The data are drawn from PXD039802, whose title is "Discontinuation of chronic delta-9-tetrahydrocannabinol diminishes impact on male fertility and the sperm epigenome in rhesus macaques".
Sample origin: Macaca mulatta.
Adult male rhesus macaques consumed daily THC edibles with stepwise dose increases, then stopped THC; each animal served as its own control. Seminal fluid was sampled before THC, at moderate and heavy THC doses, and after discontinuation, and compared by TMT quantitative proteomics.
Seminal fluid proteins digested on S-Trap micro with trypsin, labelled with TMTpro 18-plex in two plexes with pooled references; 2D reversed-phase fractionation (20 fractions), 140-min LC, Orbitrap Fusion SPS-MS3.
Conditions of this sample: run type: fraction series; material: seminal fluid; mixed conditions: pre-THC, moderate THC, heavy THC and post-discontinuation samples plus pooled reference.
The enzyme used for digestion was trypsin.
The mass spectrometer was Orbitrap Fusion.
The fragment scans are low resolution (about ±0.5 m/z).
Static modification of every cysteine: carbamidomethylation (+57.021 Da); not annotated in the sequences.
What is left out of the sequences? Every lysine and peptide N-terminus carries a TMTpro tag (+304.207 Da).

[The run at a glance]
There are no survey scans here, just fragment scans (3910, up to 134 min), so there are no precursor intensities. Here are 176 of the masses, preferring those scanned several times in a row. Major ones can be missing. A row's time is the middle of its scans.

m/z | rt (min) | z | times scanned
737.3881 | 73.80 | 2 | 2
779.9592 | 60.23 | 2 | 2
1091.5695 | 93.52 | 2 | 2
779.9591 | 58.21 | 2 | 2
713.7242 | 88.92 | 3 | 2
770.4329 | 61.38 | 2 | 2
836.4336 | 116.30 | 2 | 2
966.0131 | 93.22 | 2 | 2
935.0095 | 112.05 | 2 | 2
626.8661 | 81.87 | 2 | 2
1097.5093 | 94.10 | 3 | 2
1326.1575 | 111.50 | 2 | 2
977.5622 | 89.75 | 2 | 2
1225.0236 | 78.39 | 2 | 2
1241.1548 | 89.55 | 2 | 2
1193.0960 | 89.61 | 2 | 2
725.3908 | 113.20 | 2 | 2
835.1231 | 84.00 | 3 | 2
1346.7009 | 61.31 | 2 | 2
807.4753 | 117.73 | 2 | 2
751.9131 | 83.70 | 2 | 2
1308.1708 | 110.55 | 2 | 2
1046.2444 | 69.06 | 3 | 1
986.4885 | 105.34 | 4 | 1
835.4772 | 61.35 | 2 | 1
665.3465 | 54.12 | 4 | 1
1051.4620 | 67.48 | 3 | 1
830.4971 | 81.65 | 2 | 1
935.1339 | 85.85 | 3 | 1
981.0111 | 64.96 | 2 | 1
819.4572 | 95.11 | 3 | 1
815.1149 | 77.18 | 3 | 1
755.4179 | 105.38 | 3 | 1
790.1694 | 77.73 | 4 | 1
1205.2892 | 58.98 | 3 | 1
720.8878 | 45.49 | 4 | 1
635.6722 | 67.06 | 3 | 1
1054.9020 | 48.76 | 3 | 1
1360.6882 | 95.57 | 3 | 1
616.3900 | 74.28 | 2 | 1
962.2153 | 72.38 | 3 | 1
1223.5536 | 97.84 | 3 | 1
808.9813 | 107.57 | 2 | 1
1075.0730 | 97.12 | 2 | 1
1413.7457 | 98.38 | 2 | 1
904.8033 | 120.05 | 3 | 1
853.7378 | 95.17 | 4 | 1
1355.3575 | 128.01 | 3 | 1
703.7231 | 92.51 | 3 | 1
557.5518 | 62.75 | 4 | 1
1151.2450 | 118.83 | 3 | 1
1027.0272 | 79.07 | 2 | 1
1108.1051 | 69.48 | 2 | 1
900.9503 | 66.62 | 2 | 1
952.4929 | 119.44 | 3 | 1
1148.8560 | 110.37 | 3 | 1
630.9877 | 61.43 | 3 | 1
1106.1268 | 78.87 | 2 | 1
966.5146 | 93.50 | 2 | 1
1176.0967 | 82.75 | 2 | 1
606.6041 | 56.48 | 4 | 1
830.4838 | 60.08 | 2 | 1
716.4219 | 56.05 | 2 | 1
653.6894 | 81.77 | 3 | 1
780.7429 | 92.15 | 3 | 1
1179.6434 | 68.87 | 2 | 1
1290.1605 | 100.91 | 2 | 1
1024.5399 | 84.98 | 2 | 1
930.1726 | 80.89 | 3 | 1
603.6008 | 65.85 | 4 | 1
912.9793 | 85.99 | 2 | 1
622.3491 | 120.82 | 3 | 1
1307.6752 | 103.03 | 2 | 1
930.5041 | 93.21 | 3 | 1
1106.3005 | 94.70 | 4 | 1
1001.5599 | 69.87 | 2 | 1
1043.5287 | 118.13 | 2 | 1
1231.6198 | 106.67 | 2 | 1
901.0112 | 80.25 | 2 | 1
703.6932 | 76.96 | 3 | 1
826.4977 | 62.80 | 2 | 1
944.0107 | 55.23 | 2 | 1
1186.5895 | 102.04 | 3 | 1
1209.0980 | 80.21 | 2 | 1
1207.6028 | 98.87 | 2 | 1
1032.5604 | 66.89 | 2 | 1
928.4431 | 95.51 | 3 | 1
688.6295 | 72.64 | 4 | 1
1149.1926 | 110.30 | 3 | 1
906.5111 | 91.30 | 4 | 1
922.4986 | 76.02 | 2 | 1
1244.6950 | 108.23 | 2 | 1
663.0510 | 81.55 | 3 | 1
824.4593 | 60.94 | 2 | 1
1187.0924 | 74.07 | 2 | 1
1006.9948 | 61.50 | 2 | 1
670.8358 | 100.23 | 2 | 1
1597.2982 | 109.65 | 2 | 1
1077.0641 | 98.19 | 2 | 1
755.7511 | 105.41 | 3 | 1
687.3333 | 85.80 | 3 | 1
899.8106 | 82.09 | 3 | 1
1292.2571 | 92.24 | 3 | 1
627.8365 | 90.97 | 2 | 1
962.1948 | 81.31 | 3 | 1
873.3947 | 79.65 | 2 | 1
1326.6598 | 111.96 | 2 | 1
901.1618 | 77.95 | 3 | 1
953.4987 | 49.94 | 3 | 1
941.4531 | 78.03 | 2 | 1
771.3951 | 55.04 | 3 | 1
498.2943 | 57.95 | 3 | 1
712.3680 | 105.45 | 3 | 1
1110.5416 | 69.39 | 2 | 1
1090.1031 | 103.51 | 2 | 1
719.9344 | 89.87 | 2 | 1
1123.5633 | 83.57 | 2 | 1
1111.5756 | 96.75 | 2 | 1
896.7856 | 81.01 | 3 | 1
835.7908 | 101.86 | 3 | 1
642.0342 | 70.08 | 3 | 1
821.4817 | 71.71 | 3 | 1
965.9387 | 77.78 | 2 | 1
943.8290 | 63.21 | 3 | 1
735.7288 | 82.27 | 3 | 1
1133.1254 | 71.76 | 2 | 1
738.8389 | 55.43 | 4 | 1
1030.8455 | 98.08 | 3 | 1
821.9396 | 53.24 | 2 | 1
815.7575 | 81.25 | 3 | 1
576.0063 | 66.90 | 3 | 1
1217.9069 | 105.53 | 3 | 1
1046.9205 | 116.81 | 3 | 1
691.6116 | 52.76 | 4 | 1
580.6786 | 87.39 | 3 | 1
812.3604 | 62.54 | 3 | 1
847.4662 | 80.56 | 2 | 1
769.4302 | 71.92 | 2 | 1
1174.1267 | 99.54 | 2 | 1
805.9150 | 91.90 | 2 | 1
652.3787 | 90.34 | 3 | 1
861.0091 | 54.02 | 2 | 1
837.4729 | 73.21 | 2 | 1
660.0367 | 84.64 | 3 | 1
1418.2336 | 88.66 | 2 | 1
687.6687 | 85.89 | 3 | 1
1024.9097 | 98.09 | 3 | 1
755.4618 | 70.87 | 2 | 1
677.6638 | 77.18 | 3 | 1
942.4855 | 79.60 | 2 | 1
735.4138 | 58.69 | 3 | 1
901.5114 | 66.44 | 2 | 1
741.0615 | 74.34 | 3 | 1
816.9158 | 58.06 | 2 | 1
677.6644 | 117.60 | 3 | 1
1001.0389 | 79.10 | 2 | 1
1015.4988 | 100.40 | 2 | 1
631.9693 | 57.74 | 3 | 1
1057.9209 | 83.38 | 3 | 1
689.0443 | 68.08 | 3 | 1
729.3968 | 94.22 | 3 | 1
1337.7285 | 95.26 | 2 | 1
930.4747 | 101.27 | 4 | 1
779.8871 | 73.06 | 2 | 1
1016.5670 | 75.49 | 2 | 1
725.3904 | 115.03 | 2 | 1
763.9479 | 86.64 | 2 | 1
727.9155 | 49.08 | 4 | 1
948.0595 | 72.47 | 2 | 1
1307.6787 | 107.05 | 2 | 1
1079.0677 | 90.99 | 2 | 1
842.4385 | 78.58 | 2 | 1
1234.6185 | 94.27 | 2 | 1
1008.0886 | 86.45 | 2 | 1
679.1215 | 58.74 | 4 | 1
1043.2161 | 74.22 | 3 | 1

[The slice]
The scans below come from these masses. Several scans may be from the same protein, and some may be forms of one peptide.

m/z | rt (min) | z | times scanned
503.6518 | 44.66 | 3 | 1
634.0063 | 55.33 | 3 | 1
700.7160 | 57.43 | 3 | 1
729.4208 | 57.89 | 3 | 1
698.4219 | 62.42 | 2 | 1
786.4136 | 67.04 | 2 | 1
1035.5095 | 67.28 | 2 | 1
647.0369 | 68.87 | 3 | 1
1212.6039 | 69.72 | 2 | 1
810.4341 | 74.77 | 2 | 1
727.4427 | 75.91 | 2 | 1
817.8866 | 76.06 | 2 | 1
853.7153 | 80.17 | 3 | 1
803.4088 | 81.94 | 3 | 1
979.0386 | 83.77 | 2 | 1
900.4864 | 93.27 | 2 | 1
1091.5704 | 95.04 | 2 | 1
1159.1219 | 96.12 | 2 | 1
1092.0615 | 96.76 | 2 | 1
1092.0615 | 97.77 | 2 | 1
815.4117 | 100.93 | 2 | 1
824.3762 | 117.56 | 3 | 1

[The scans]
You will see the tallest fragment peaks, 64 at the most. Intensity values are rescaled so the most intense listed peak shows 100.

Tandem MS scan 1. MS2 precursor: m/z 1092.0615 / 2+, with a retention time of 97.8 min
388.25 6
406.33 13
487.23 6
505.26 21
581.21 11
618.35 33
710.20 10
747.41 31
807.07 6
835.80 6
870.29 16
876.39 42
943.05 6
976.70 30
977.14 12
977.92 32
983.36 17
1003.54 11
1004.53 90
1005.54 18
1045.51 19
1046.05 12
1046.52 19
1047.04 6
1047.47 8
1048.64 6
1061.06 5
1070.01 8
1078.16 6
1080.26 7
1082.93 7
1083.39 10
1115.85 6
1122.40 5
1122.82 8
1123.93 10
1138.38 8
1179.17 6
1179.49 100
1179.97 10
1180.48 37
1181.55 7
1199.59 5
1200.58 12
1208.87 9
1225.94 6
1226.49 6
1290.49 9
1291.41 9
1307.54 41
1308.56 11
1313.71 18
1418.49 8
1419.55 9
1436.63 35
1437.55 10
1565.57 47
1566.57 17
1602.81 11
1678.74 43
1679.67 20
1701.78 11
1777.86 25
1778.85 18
Candidates, best first:
#1 TVIEQ[Deamidated]QPVLCEVFCR (prob. 0.95)
#2 TVIEQQ[Deamidated]PVLCEVFCR (prob. 0.05)
The peaks do not settle the modification site.
Protein: Glutathione hydrolase (LOC700936, A0A5F7ZVA7)
Matched peaks, taking the likeliest candidate: y9 1179.49; b6 1004.53; y12 1565.57; y13 1678.74; b5 876.39; y10 1307.54; y11 1436.63; b3 618.35; b4 747.41; y14 1777.86; b2 505.26; y13 M+1 1679.67; b9 1313.71; b6 M+1 1005.54; y14 M+1 1778.85; y7 983.36; y12 M+1 1566.57; y6 870.29; b1 406.33; b8 1200.58; b11 1602.81; y10 M+1 1308.56; b12 1701.78; y4 581.21; y11 M+1 1437.55; y5 710.20; y10-17 1290.49; y11-17 1419.55; y11-18 1418.49; p-18^2+ 1082.93; b2-18 487.23

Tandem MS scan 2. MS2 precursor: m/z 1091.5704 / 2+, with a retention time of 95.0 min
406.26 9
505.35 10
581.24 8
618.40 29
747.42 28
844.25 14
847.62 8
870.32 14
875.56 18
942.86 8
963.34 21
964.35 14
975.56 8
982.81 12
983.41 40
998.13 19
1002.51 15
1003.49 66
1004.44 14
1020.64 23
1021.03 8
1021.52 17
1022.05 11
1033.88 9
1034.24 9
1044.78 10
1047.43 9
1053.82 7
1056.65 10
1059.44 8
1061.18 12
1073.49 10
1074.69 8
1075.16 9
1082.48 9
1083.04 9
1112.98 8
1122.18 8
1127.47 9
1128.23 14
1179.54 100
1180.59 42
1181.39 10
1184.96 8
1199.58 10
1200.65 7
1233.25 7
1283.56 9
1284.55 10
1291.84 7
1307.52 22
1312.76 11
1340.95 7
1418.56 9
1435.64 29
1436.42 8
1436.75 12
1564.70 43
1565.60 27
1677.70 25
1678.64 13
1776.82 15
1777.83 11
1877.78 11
Compared with scan 1, this peptide measures about 0.98 Da lighter. Recurring here: that scan's b2, b3, b4, y4, y6, y7, y9 and y10.
Candidates, best first:
#1 TVIEQQPVLCEVFCR (prob. 0.99)
Protein: Glutathione hydrolase (LOC700936, A0A5F7ZVA7)
Matched peaks: y9 1179.54; b6 1003.49; y12 1564.70; y9 M+1 1180.59; y7 983.41; b3 618.40; y11 1435.64; b4 747.42; y12 M+1 1565.60; y13 1677.70; y10 1307.52; b5 875.56; y14 1776.82; b6 M+1 1004.44; y6 870.32; y13 M+1 1678.64; y14 M+1 1777.83; b9 1312.76; b2 505.35; b8 1199.58; b1 406.26; a6 975.56; y4 581.24; b8 M+1 1200.65

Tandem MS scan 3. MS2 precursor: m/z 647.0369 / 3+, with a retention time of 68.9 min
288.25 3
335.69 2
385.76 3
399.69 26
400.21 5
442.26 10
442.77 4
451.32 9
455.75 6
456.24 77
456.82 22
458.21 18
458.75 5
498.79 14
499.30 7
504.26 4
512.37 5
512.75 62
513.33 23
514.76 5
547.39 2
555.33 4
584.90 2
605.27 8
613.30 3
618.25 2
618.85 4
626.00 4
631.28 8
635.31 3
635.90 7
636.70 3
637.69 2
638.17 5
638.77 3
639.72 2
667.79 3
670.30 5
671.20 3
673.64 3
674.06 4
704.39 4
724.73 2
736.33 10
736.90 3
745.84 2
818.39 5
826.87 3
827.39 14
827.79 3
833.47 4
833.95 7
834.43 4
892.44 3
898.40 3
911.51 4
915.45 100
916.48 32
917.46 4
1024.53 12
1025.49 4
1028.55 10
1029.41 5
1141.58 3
Candidates, best first:
#1 LHDQLLPNVTTVER (prob. 0.99)
Protein: Glutathione hydrolase (LOC700936, A0A5F7ZVA7)
Matched peaks: y8 915.45; b5^2+ 456.24; b6^2+ 512.75; y8 M+1 916.48; b4^2+ 399.69; y8^2+ 458.21; b6 1024.53; y9 1028.55; y5 605.27; y9 M+1 1029.41; b3 670.30; y9^2+ 514.76; b6 M+1 1025.49; y4 504.26; b2 555.33; b5 911.51; y6 704.39; y11^2+ 635.31; y10 1141.58; b3 M+1 671.20; b3^2+ 335.69

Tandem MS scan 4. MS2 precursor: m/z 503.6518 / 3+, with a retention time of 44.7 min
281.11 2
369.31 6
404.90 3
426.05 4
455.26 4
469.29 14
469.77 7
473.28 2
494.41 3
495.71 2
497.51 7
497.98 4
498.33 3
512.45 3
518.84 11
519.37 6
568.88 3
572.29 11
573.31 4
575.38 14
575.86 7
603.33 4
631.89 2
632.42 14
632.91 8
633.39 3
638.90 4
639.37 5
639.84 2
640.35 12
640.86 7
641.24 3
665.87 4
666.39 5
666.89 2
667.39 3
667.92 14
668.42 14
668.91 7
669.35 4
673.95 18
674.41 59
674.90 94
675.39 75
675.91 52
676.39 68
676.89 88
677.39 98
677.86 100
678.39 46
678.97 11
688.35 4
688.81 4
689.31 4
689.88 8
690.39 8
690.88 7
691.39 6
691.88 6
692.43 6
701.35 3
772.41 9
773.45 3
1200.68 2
Candidates, best first:
#1 KAEVINAR (prob. 0.90)
Protein: Glutathione hydrolase (LOC700936, A0A5F7ZVA7)
Matched peaks: b3^2+ 469.29; b7^2+ 668.42; b5^2+ 575.38; b6^2+ 632.42; b4^2+ 518.84; y5 572.29; y7 772.41; b1^2+ 369.31; y5 M+1 573.31; y7 M+1 773.45; y6 701.35; y4 473.28

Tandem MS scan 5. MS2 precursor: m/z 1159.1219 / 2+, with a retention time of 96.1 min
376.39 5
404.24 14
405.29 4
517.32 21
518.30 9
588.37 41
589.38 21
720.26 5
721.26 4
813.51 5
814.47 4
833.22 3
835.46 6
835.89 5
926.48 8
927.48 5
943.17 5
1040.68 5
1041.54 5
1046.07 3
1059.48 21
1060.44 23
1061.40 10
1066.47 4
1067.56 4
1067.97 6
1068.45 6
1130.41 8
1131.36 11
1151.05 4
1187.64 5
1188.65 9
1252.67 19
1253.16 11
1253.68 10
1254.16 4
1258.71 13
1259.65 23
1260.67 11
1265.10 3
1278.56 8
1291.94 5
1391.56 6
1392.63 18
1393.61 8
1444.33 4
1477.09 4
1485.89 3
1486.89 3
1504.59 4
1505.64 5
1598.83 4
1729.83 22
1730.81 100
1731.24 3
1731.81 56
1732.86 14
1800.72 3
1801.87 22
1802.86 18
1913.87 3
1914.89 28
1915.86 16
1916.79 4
Candidates, best first:
#1 VLAPQINFAPEIASEEER (prob. 0.99)
Protein: Ribosyldihydronicotinamide dehydrogenase [quinone] (NQO2, H9EXS0)
Matched peaks: b3 588.37; y11-18 1259.65; y15 1729.83; b2 517.32; y9 1059.48; b3 M+1 589.38; b1 404.24; b9 1258.71; y11-18 M+1 1260.67; b2 M+1 518.30; b6 926.48; y10 1130.41; y12 1391.56; y6 720.26; b8 1187.64; b5 813.51; y9-18 1041.54; a1 376.39; b6 M+1 927.48; y13 M+1 1505.64; b7 1040.68; y13 1504.59; b1 M+1 405.29; y17 1913.87; y16 1800.72; y7 833.22

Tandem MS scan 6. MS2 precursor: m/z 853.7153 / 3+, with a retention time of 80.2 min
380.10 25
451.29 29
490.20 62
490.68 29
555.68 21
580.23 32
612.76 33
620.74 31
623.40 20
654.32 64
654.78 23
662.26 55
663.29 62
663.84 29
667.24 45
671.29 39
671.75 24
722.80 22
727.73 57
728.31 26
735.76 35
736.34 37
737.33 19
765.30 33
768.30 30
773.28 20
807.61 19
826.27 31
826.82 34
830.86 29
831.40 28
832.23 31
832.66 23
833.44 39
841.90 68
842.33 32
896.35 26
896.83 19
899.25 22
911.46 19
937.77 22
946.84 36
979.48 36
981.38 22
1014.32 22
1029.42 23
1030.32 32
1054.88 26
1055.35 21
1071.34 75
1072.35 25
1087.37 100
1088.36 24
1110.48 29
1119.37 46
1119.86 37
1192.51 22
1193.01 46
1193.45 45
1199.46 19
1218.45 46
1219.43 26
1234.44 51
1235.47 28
Candidates, best first:
#1 HSFTMAM[Oxidation]NTFGDMTSEEFR (prob. 0.75)
#2 HSFTMAMNTFGDM[Oxidation]TSEEFR (prob. 0.20)
The peaks do not settle the modification site.
Protein: Cathepsin L (CTSL, F6VSF4)
Matched peaks, taking the likeliest candidate: y9 1071.34; b6^2+ 490.20; y10 1218.45; b18^2+ 1193.01; b17^2+ 1119.37; y5 667.24; b9^2+ 671.29; b14^2+ 946.84; b6 979.48; y14^2+ 826.82; y4 580.23; b8^2+ 620.74; y6 768.30; b12^2+ 830.86; b17-18^2+ 1110.48; y3 451.29; y10 M+1 1219.43; b13^2+ 896.35; b16^2+ 1054.88; y9 M+1 1072.35; y7 899.25; b15-18^2+ 981.38; y8 1014.32; b11^2+ 773.28

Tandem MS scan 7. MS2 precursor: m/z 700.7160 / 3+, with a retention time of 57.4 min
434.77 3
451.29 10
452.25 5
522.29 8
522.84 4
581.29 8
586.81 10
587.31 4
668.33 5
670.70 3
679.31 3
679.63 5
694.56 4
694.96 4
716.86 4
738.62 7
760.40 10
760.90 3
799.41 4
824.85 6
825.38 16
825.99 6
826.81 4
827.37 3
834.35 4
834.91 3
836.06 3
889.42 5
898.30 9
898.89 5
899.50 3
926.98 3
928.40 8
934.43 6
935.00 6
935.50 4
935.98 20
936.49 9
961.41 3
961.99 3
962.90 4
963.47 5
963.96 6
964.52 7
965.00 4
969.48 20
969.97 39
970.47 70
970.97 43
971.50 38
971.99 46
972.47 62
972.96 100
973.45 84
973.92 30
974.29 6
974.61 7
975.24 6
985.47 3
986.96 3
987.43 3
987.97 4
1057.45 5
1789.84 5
Candidates, best first:
#1 FESMEECKK (prob. 0.90)
Protein: Tissue factor pathway inhibitor (TFPI, Q28864)
Matched peaks: y4^2+ 586.81; y7^2+ 760.40; y1 451.29; b5 928.40; y3^2+ 522.29; b2 581.29; y8^2+ 824.85; b6 1057.45; b3 668.33; y6^2+ 716.86; b4 799.41

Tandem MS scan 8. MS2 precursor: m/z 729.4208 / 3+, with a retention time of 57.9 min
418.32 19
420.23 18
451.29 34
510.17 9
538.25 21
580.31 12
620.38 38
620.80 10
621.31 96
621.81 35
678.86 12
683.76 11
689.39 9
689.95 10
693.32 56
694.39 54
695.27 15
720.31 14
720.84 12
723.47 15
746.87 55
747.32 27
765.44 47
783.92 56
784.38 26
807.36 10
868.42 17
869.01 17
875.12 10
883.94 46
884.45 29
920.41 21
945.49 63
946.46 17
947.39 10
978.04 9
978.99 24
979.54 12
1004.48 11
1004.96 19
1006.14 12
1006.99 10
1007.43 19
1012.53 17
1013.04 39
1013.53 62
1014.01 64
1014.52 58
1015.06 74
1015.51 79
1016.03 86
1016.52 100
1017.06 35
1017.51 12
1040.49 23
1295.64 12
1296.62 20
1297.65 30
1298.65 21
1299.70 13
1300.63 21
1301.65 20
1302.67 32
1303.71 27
Candidates, best first:
#1 DSLPLDKDNEK (prob. 0.99)
Protein: Interleukin-1 receptor type 2 (EGK_05626, A0A8J8XTE9)
Matched peaks: y5^2+ 621.31; b6 945.49; y8^2+ 783.92; b8^2+ 746.87; y10^2+ 883.94; b3 620.38; y1 451.29; b1 420.23; b6 M+1 946.46; b10^2+ 868.42; p-18^3+ 723.47; y2 580.31; y6^2+ 678.86; b7^2+ or a4 689.39

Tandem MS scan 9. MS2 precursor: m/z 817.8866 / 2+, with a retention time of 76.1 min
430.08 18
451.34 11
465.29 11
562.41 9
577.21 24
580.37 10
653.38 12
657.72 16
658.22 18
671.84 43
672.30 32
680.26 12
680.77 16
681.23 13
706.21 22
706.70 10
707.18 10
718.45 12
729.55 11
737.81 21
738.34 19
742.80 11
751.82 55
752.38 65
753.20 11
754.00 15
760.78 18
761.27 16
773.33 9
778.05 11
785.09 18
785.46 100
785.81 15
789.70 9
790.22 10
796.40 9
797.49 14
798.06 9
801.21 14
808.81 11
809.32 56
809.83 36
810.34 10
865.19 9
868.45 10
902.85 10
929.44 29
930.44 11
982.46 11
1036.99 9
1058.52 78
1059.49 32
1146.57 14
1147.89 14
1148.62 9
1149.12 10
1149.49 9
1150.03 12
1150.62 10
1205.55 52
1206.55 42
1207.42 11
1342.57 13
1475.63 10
Candidates, best first:
#1 SFNYIEFHCN (prob. 0.99)
Protein: Epididymal protein 3B (EDDM3B, F7G6N7)
Matched peaks: b6 1058.52; p-18^2+ 809.32; b9^2+ 751.82; b7 1205.55; b8^2+ 671.84; b7 M+1 1206.55; p-17^2+ 809.83; b6 M+1 1059.49; b5 929.44; y4 577.21; y5 706.21; y3 430.08; b8 1342.57; b3 653.38; b5 M+1 930.44; y7 982.46

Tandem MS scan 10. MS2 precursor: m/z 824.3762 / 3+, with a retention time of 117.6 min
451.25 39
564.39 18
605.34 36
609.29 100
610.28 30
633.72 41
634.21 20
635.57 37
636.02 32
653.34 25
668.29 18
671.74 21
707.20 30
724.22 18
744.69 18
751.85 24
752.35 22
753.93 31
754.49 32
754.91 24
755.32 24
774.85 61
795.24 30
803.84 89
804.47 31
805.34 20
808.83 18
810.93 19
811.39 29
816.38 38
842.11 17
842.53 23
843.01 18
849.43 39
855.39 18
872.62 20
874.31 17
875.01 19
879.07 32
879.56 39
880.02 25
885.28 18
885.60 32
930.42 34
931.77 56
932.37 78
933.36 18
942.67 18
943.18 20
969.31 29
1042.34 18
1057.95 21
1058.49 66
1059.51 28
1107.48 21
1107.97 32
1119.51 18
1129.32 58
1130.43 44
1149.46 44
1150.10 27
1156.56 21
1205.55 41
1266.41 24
Relative to scan 9, this peptide measures about 836.35 Da heavier. The peaks in common include that scan's b3, b6, b7, b8^2+ and b9^2+. Moved by the same mass: scan 9's y3 to 1266.41 (y10 here).
Candidates, best first:
#1 SFNYIEFHCNMDGYVDR (prob. 0.99)
Protein: Epididymal protein 3B (EDDM3B, F7G6N7)
Matched peaks: y5 609.29; b12^2+ 932.37; b6 1058.49; y9 1129.32; y9 M+1 1130.43; b16^2+ 1149.46; y10^2+ 633.72; b7 1205.55; b4 816.38; y11^2+ 707.20; y5 M+1 610.28; y8 969.31; b6 M+1 1059.51; b3 653.34; b9^2+ 751.85; y10 1266.41; b8^2+ 671.74; y7 855.39; b10^2+ 808.83; y6 724.22; b11^2+ 874.31

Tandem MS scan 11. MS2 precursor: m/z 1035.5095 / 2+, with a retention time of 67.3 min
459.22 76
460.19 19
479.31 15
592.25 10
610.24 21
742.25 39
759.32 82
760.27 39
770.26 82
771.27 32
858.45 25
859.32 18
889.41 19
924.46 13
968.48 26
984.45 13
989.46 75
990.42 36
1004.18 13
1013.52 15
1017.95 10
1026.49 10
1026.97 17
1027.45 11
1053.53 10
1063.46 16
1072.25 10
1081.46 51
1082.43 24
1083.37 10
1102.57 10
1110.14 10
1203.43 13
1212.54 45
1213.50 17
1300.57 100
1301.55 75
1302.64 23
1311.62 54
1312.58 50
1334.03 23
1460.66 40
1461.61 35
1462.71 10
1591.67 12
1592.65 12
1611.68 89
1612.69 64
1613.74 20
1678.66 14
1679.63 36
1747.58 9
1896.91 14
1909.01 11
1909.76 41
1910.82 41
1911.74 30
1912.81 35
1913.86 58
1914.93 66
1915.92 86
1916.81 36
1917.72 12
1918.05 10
Candidates, best first:
#1 SSMCPTIMVGQDGQVR (prob. 0.99)
Protein: Glutathione hydrolase (LOC700936, A0A5F7ZVA7)
Matched peaks: y12 1300.57; b12 1611.68; b4 770.26; y7 759.32; y4 459.22; y9 989.46; y12 M+1 1301.55; b12 M+1 1612.69; b9 1311.62; b7 1081.46; b9 M+1 1312.58; b8 1212.54; y13 1460.66; y7 M+1 760.27; y9 M+1 990.42; y13 M+1 1461.61; b4 M+1 771.27; b6 968.48; y8 858.45; b7 M+1 1082.43; b3 610.24; y4 M+1 460.19; y8 M+1 859.32; b8 M+1 1213.50; b7-18 1063.46; b2 479.31; y15 1678.66; y11 1203.43; y14 M+1 1592.65; y14 1591.67; p-17^2+ 1027.45; y10 1102.57; b3-18 592.25; p-18^2+ 1026.49; a7 1053.53

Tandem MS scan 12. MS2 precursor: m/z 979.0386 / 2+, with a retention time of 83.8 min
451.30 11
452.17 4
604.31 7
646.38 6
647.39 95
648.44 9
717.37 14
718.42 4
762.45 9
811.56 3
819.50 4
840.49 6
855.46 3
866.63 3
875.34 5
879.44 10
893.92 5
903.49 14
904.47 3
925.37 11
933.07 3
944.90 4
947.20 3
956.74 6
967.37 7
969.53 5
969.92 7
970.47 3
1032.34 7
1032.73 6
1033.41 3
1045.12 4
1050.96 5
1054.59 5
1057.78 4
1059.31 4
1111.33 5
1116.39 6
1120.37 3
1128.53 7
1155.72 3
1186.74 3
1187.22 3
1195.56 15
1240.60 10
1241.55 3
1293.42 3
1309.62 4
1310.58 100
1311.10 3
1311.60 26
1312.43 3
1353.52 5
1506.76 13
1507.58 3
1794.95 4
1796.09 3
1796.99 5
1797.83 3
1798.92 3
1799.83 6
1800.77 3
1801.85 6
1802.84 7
Candidates, best first:
#1 GNQLWEYDPVK (prob. 0.99)
Protein: Polypeptide N-acetylgalactosaminyltransferase (GALNT1, A0A1D5QKP2)
Matched peaks: b8 1310.58; y3 647.39; b7 1195.56; b4 717.37; b5 903.49; b10 1506.76; y5 925.37; y1 451.30; y7 1240.60; y3 M+1 648.44; y4 762.45; b3 604.31; y6 1054.59; y1 M+1 452.17; b4 M+1 718.42; y7 M+1 1241.55; b5 M+1 904.47; b10 M+1 1507.58

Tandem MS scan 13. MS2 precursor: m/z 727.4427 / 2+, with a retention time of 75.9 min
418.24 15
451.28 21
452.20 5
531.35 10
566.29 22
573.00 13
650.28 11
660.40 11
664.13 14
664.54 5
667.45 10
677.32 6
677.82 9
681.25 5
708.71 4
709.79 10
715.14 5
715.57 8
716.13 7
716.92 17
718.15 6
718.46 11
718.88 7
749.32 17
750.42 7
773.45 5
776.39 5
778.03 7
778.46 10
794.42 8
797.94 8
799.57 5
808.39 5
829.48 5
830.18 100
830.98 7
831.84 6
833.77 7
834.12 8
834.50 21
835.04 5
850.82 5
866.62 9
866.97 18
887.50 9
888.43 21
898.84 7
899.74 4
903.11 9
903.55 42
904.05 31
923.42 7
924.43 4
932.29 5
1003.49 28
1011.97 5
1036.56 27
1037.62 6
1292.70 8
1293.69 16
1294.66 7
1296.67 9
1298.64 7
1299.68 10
Candidates, best first:
#1 IIELDDK (prob. 0.99)
Protein: Gamma-butyrobetaine dioxygenase (BBOX1, F6YUX3)
Matched peaks: b6 1003.49; y6 1036.56; y2 566.29; b5 888.43; y1 451.28; b1 418.24; b3 660.40; p-18^2+ 718.46; b2 531.35; y4 794.42; y5 923.42; y6 M+1 1037.62; y3 681.25; b4 773.45; y1 M+1 452.20; y4-18 776.39; y5 M+1 924.43

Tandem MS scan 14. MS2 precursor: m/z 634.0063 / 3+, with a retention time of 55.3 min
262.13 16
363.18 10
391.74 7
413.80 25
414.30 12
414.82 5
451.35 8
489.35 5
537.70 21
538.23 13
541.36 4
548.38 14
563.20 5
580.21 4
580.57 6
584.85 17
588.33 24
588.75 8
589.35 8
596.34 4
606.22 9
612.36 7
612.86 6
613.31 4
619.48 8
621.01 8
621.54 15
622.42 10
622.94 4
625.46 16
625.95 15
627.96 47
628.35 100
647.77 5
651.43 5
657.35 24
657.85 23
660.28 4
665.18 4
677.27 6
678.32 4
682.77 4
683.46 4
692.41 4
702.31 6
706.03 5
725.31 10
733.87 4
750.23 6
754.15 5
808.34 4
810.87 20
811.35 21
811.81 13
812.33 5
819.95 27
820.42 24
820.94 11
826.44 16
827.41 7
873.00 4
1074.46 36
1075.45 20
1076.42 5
Candidates, best first:
#1 AIVHTPGGWAAASDSR (prob. 0.99)
Protein: Glutathione hydrolase (LOC700936, A0A5F7ZVA7)
Matched peaks: p-18^3+ 628.35; y11 1074.46; b14^2+ 819.95; b5^2+ 413.80; b3 or y12^2+ 588.33; y11^2+ 537.70; b14-18^2+ 810.87; y11 M+1 1075.45; b5 826.44; y2 262.13; b4^2+ 363.18; b4 725.31; y6 606.22; b9^2+ 612.36; b5 M+1 827.41; y7 677.27; y7-17 660.28; b11^2+ 683.46

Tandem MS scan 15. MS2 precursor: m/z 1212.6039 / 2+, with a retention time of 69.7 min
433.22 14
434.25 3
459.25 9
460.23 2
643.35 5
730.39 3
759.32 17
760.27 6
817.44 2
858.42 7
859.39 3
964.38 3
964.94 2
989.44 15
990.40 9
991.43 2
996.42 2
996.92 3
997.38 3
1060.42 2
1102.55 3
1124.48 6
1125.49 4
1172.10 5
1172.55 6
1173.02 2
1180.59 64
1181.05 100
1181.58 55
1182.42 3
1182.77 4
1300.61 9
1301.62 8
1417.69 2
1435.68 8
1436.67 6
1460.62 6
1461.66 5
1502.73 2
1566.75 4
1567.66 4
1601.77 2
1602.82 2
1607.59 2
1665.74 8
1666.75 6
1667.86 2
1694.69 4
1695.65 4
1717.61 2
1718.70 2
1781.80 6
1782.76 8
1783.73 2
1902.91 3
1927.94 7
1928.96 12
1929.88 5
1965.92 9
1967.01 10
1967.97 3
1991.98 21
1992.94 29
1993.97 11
Compared with scan 11, the neutral mass is about 354.19 Da heavier. Recurring here: that scan's y4, y7, y8, y9, y10, y12 and y13. Moved by the same mass: scan 11's b3 to 964.38 (b6 here), b4 to 1124.48 (b7 here), b7 to 1435.68 (b10 here), b8 to 1566.75 (b11 here), b9 to 1665.74 (b12 here).
Candidates, best first:
#1 QPLSSM[Oxidation]CPTIMVGQDGQVR (prob. 0.99)
Protein: Glutathione hydrolase (LOC700936, A0A5F7ZVA7)
Matched peaks: y18 M+1 1992.94; y18 1991.98; y7 759.32; y9 989.44; b1 433.22; b15 M+1 1967.01; b15 1965.92; y4 459.25; y12 1300.61; y9 M+1 990.40; b12 1665.74; b10 1435.68; y12 M+1 1301.62; y8 858.42; b12 M+1 1666.75; b10 M+1 1436.67; y13 1460.62; b7 1124.48; y7 M+1 760.27; y16 1781.80; b3 643.35; y13 M+1 1461.66; y15 1694.69; y15 M+1 1695.65; b11 1566.75; b7 M+1 1125.49; b11 M+1 1567.66; b4 730.39; y10 1102.55; y8 M+1 859.39; b6 964.38; b1 M+1 434.25; b5 817.44; y4 M+1 460.23; y18^2+ 996.42; y14 1607.59; b10-18 1417.69

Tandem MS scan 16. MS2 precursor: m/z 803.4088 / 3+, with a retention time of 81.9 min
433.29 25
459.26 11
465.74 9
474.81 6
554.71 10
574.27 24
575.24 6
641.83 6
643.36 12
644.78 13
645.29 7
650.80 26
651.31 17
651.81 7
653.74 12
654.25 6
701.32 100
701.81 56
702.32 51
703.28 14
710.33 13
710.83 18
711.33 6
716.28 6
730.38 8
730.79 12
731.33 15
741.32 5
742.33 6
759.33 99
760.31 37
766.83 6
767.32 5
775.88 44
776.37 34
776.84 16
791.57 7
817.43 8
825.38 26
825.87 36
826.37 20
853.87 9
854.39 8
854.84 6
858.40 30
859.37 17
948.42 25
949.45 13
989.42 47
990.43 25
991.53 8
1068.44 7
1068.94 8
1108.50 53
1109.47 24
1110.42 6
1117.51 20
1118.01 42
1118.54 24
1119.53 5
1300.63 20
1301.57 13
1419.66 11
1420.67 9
Compared with scan 15, this peptide measures about 15.99 Da lighter. The peaks in common include that scan's b3, b4, b5, y4, y7, y8, y9 and y12. Moved by the same mass: scan 15's b6 to 948.42, b7 to 1108.50, b10 to 1419.66.
Candidates, best first:
#1 QPLSSMCPTIMVGQDGQVR (prob. 0.99)
Protein: Glutathione hydrolase (LOC700936, A0A5F7ZVA7)
Matched peaks: b10-18^2+ 701.32; y7 759.33; b7 1108.50; y6 702.32; y9 989.42; b11^2+ 775.88; b18^2+ 1118.01; y7 M+1 760.31; b12^2+ 825.87; y8 858.40; y12^2+ 650.80; b6 948.42; b1 433.29; y9 M+1 990.43; y5 574.27; b7 M+1 1109.47; y12 1300.63; b10^2+ 710.83; y8 M+1 859.37; y13^2+ 731.33; y6 M+1 703.28; b9-18^2+ 644.78; y12 M+1 1301.57; b6 M+1 949.45; b3 643.36; b9^2+ 653.74; y4 459.26; b10 1419.66; b7^2+ 554.71; b10 M+1 1420.67; b13^2+ 853.87; b4 730.38; b5 817.43; b17^2+ 1068.44; y12-18^2+ 641.83; y5 M+1 575.24; b11-18^2+ 766.83; b6^2+ 474.81; y7-17 742.33; y7-18 741.32

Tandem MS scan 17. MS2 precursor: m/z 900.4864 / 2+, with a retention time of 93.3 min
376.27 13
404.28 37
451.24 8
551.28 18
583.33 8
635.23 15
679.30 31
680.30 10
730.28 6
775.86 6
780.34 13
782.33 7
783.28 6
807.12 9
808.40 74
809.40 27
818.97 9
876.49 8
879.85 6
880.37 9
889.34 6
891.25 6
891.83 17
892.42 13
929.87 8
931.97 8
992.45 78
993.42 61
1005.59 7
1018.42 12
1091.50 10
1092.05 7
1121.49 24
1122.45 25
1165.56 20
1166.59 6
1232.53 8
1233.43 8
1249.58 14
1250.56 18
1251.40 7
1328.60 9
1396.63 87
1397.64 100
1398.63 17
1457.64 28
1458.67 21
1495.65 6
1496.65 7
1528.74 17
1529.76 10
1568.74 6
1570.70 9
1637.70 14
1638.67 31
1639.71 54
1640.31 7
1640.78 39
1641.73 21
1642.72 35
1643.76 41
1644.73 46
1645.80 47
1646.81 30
Candidates, best first:
#1 VFQEPLFYEAPR (prob. 0.99)
Protein: Cathepsin L (CTSL, F6VSF4)
Matched peaks: y11 1396.63; y8 992.45; b4 808.40; y8 M+1 993.42; b1 404.28; b3 679.30; b9 1457.64; b4 M+1 809.40; y9 1121.49; b9 M+1 1458.67; b7 1165.56; b2 551.28; b10 1528.74; y5 635.23; y10 1249.58; a1 376.27; a4 780.34; p-17^2+ 892.42; b6 1018.42; b3 M+1 680.30; b10 M+1 1529.76; b8 1328.60; y10-17 1232.53; y10-17 M+1 1233.43; y6 782.33; b7 M+1 1166.59

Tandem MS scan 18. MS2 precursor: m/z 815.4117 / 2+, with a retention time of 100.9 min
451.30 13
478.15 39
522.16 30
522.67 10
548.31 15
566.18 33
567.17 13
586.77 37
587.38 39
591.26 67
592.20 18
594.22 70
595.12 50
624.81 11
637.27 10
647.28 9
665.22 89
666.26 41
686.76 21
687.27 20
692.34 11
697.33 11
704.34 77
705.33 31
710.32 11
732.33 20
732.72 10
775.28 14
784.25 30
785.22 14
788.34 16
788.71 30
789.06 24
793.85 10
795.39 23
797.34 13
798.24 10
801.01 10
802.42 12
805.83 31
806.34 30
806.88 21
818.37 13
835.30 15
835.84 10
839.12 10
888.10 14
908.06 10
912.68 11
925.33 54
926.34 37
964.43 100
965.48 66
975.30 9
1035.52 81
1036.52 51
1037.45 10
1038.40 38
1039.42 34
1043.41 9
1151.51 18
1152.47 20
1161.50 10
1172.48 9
Candidates, best first: unknown

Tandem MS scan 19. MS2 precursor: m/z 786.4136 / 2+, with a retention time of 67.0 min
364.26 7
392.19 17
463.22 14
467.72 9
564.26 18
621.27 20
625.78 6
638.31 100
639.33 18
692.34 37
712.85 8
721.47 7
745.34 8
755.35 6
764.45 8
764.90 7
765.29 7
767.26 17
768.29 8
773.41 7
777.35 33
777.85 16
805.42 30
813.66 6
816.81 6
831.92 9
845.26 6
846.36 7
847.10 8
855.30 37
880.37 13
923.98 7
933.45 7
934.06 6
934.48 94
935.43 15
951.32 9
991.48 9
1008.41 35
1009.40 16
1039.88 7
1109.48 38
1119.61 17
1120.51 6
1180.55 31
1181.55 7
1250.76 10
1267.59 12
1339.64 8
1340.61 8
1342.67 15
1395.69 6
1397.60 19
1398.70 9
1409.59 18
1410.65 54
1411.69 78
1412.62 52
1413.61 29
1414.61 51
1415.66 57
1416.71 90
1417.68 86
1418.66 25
Candidates, best first:
#1 SATGALEGQMFR (prob. 0.99)
Protein: Cathepsin L (CTSL, F6VSF4)
Matched peaks: y5 638.31; b7 934.48; y10 1109.48; b5 692.34; y9 1008.41; p-18^2+ 777.35; y11 1180.55; b6 805.42; b4 621.27; b11 1397.60; y5 M+1 639.33; b3 564.26; y6 767.26; b1 392.19; b9 1119.61; y9 M+1 1009.40; b7 M+1 935.43; b2 463.22; y7 880.37; b11 M+1 1398.70; y8 951.32; b8 991.48; y6 M+1 768.29; y11 M+1 1181.55; a1 364.26; y8-18 933.45; b9 M+1 1120.51

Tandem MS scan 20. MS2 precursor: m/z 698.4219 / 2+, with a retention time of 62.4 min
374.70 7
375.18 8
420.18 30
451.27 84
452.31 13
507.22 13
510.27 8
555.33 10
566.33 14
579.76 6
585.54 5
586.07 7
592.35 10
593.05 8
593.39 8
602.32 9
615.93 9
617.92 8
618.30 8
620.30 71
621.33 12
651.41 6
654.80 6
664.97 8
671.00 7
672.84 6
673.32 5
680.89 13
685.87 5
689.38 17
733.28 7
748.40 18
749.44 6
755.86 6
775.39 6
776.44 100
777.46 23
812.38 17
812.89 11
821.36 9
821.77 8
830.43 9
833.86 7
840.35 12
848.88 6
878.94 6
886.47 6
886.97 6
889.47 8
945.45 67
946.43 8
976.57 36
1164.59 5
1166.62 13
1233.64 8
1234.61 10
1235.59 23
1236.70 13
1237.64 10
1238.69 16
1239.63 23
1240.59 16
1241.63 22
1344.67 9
Relative to scan 8, this peptide measures about 790.41 Da lighter. Shared peaks include scan 8's b1, b3, b6 and y1.
Candidates, best first:
#1 DSLPLDK (prob. 0.98)
Protein: Interleukin-1 receptor type 2 (EGK_05626, A0A8J8XTE9)
Matched peaks: y4 776.44; y1 451.27; b3 620.30; b6 945.45; y6 976.57; b1 420.18; y4 M+1 777.46; b5-18 812.38; y2 566.33; b2 507.22; y1 M+1 452.31; b3 M+1 621.33; a3 592.35; b3-18 602.32; b5 830.43; y5 889.47; b6 M+1 946.43

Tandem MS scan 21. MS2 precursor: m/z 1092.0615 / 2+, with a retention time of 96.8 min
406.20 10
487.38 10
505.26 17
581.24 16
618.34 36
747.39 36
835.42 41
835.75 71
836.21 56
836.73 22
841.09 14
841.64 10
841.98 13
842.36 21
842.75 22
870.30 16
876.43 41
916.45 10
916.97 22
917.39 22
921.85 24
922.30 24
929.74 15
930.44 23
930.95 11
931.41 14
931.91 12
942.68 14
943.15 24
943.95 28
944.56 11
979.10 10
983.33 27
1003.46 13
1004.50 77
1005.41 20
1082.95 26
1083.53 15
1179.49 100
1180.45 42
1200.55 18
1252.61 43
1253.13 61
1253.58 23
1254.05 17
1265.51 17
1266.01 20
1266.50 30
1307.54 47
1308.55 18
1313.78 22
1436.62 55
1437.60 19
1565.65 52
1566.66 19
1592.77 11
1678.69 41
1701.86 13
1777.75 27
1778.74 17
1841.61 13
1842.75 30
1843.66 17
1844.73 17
Same precursor as scan 1. Recurring here: that scan's y6, y7, y9, y10, y11, y12, y13 and y14.
Candidates, best first:
#1 TVIEQ[Deamidated]QPVLCEVFCR (prob. 0.98)
Protein: Glutathione hydrolase (LOC700936, A0A5F7ZVA7)
Matched peaks: y9 1179.49; b6 1004.50; y11 1436.62; y12 1565.65; y10 1307.54; y9 M+1 1180.45; y13 1678.69; b5 876.43; b3 618.34; b4 747.39; y14 1777.75; y7 983.33; p-18^2+ 1082.95; b9 1313.78; b6 M+1 1005.41; y11 M+1 1437.60; y12 M+1 1566.66; b8 1200.55; y10 M+1 1308.55; b2 505.26; y14 M+1 1778.74; y6 870.30; y4 581.24; b12 1701.86; b2-18 487.38; b1 406.20

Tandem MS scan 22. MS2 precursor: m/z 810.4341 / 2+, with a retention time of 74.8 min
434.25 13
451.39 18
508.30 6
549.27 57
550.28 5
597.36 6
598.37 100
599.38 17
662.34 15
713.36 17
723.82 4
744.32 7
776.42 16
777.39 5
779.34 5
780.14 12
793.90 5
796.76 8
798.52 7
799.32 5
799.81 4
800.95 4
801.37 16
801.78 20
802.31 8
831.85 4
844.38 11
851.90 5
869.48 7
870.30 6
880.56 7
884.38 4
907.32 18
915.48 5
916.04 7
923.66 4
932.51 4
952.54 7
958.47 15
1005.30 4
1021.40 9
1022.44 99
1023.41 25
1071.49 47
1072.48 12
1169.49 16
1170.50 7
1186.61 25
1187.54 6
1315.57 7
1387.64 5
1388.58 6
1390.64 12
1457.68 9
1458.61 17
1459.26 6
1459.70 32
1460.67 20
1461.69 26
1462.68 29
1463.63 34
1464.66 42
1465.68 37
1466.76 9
Candidates, best first:
#1 EDLNMDFK (prob. 0.99)
Protein: Interleukin-1 receptor type 2 (EGK_05626, A0A8J8XTE9)
Matched peaks: y2 598.37; b6 1022.44; b2 549.27; y6 1071.49; b6 M+1 1023.41; y7 1186.61; y1 451.39; b5 907.32; y3 713.36; y2 M+1 599.38; p-18^2+ 801.37; b4 776.42; b7 1169.49; y5 958.47; b3 662.34; b1 434.25; y6 M+1 1072.48; y4 844.38; b7 M+1 1170.50; y7 M+1 1187.54; b4 M+1 777.39; b2 M+1 550.28

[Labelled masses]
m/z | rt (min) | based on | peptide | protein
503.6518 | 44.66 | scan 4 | KAEVINAR | Glutathione hydrolase (A0A5F7ZVA7)
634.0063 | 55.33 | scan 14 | AIVHTPGGWAAASDSR | Glutathione hydrolase (A0A5F7ZVA7)
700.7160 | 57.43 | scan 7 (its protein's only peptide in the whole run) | FESMEECKK | TFPI (rests on one peptide)
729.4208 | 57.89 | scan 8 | DSLPLDKDNEK | Interleukin-1 receptor type 2 (A0A8J8XTE9)
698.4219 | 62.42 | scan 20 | DSLPLDK | Interleukin-1 receptor type 2 (A0A8J8XTE9)
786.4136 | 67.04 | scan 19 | SATGALEGQMFR | CTSL
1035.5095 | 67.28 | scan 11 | SSMCPTIMVGQDGQVR | Glutathione hydrolase (A0A5F7ZVA7)
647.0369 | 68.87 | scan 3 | LHDQLLPNVTTVER | Glutathione hydrolase (A0A5F7ZVA7)
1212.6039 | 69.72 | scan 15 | QPLSSM[Oxidation]CPTIMVGQDGQVR | Glutathione hydrolase (A0A5F7ZVA7)
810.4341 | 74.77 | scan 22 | EDLNMDFK | Interleukin-1 receptor type 2 (A0A8J8XTE9)
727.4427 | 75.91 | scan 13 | IIELDDK | BBOX1
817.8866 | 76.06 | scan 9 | SFNYIEFHCN | EDDM3B
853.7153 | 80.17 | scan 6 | HSFTMAM[Oxidation]NTFGDMTSEEFR (site uncertain) | CTSL
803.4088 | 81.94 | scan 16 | QPLSSMCPTIMVGQDGQVR | Glutathione hydrolase (A0A5F7ZVA7)
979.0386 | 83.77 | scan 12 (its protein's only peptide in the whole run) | GNQLWEYDPVK | GALNT1 (rests on one peptide)
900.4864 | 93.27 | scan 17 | VFQEPLFYEAPR | CTSL
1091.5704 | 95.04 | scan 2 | TVIEQQPVLCEVFCR | Glutathione hydrolase (A0A5F7ZVA7)
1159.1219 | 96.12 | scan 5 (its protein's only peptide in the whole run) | VLAPQINFAPEIASEEER | NQO2 (rests on one peptide)
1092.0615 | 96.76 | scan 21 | TVIEQ[Deamidated]QPVLCEVFCR | Glutathione hydrolase (A0A5F7ZVA7)
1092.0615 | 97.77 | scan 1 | TVIEQ[Deamidated]QPVLCEVFCR (site uncertain) | Glutathione hydrolase (A0A5F7ZVA7)
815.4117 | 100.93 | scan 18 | unassigned | -
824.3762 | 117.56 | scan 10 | SFNYIEFHCNMDGYVDR | EDDM3B

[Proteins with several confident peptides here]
- Scans 1, 2, 3, 4, 11, 14, 15, 16 and 21: 6 peptides of Glutathione hydrolase (LOC700936, A0A5F7ZVA7). These scans cover residues 95-102, 178-192, 443-461, 499-512 and 541-556 of its 564 residues.
- Scans 6, 17 and 19: 3 peptides of Cathepsin L (CTSL, F6VSF4). These scans cover residues 71-89, 105-116 and 142-153 of its 333 residues.
- Scans 8, 20 and 22: 3 peptides of Interleukin-1 receptor type 2 (EGK_05626, A0A8J8XTE9). These scans cover residues 172-182 and 318-325 of its 398 residues.
- Scans 9 and 10: 2 peptides of Epididymal protein 3B (EDDM3B, F7G6N7). These scans cover residues 119-135 of its 147 residues.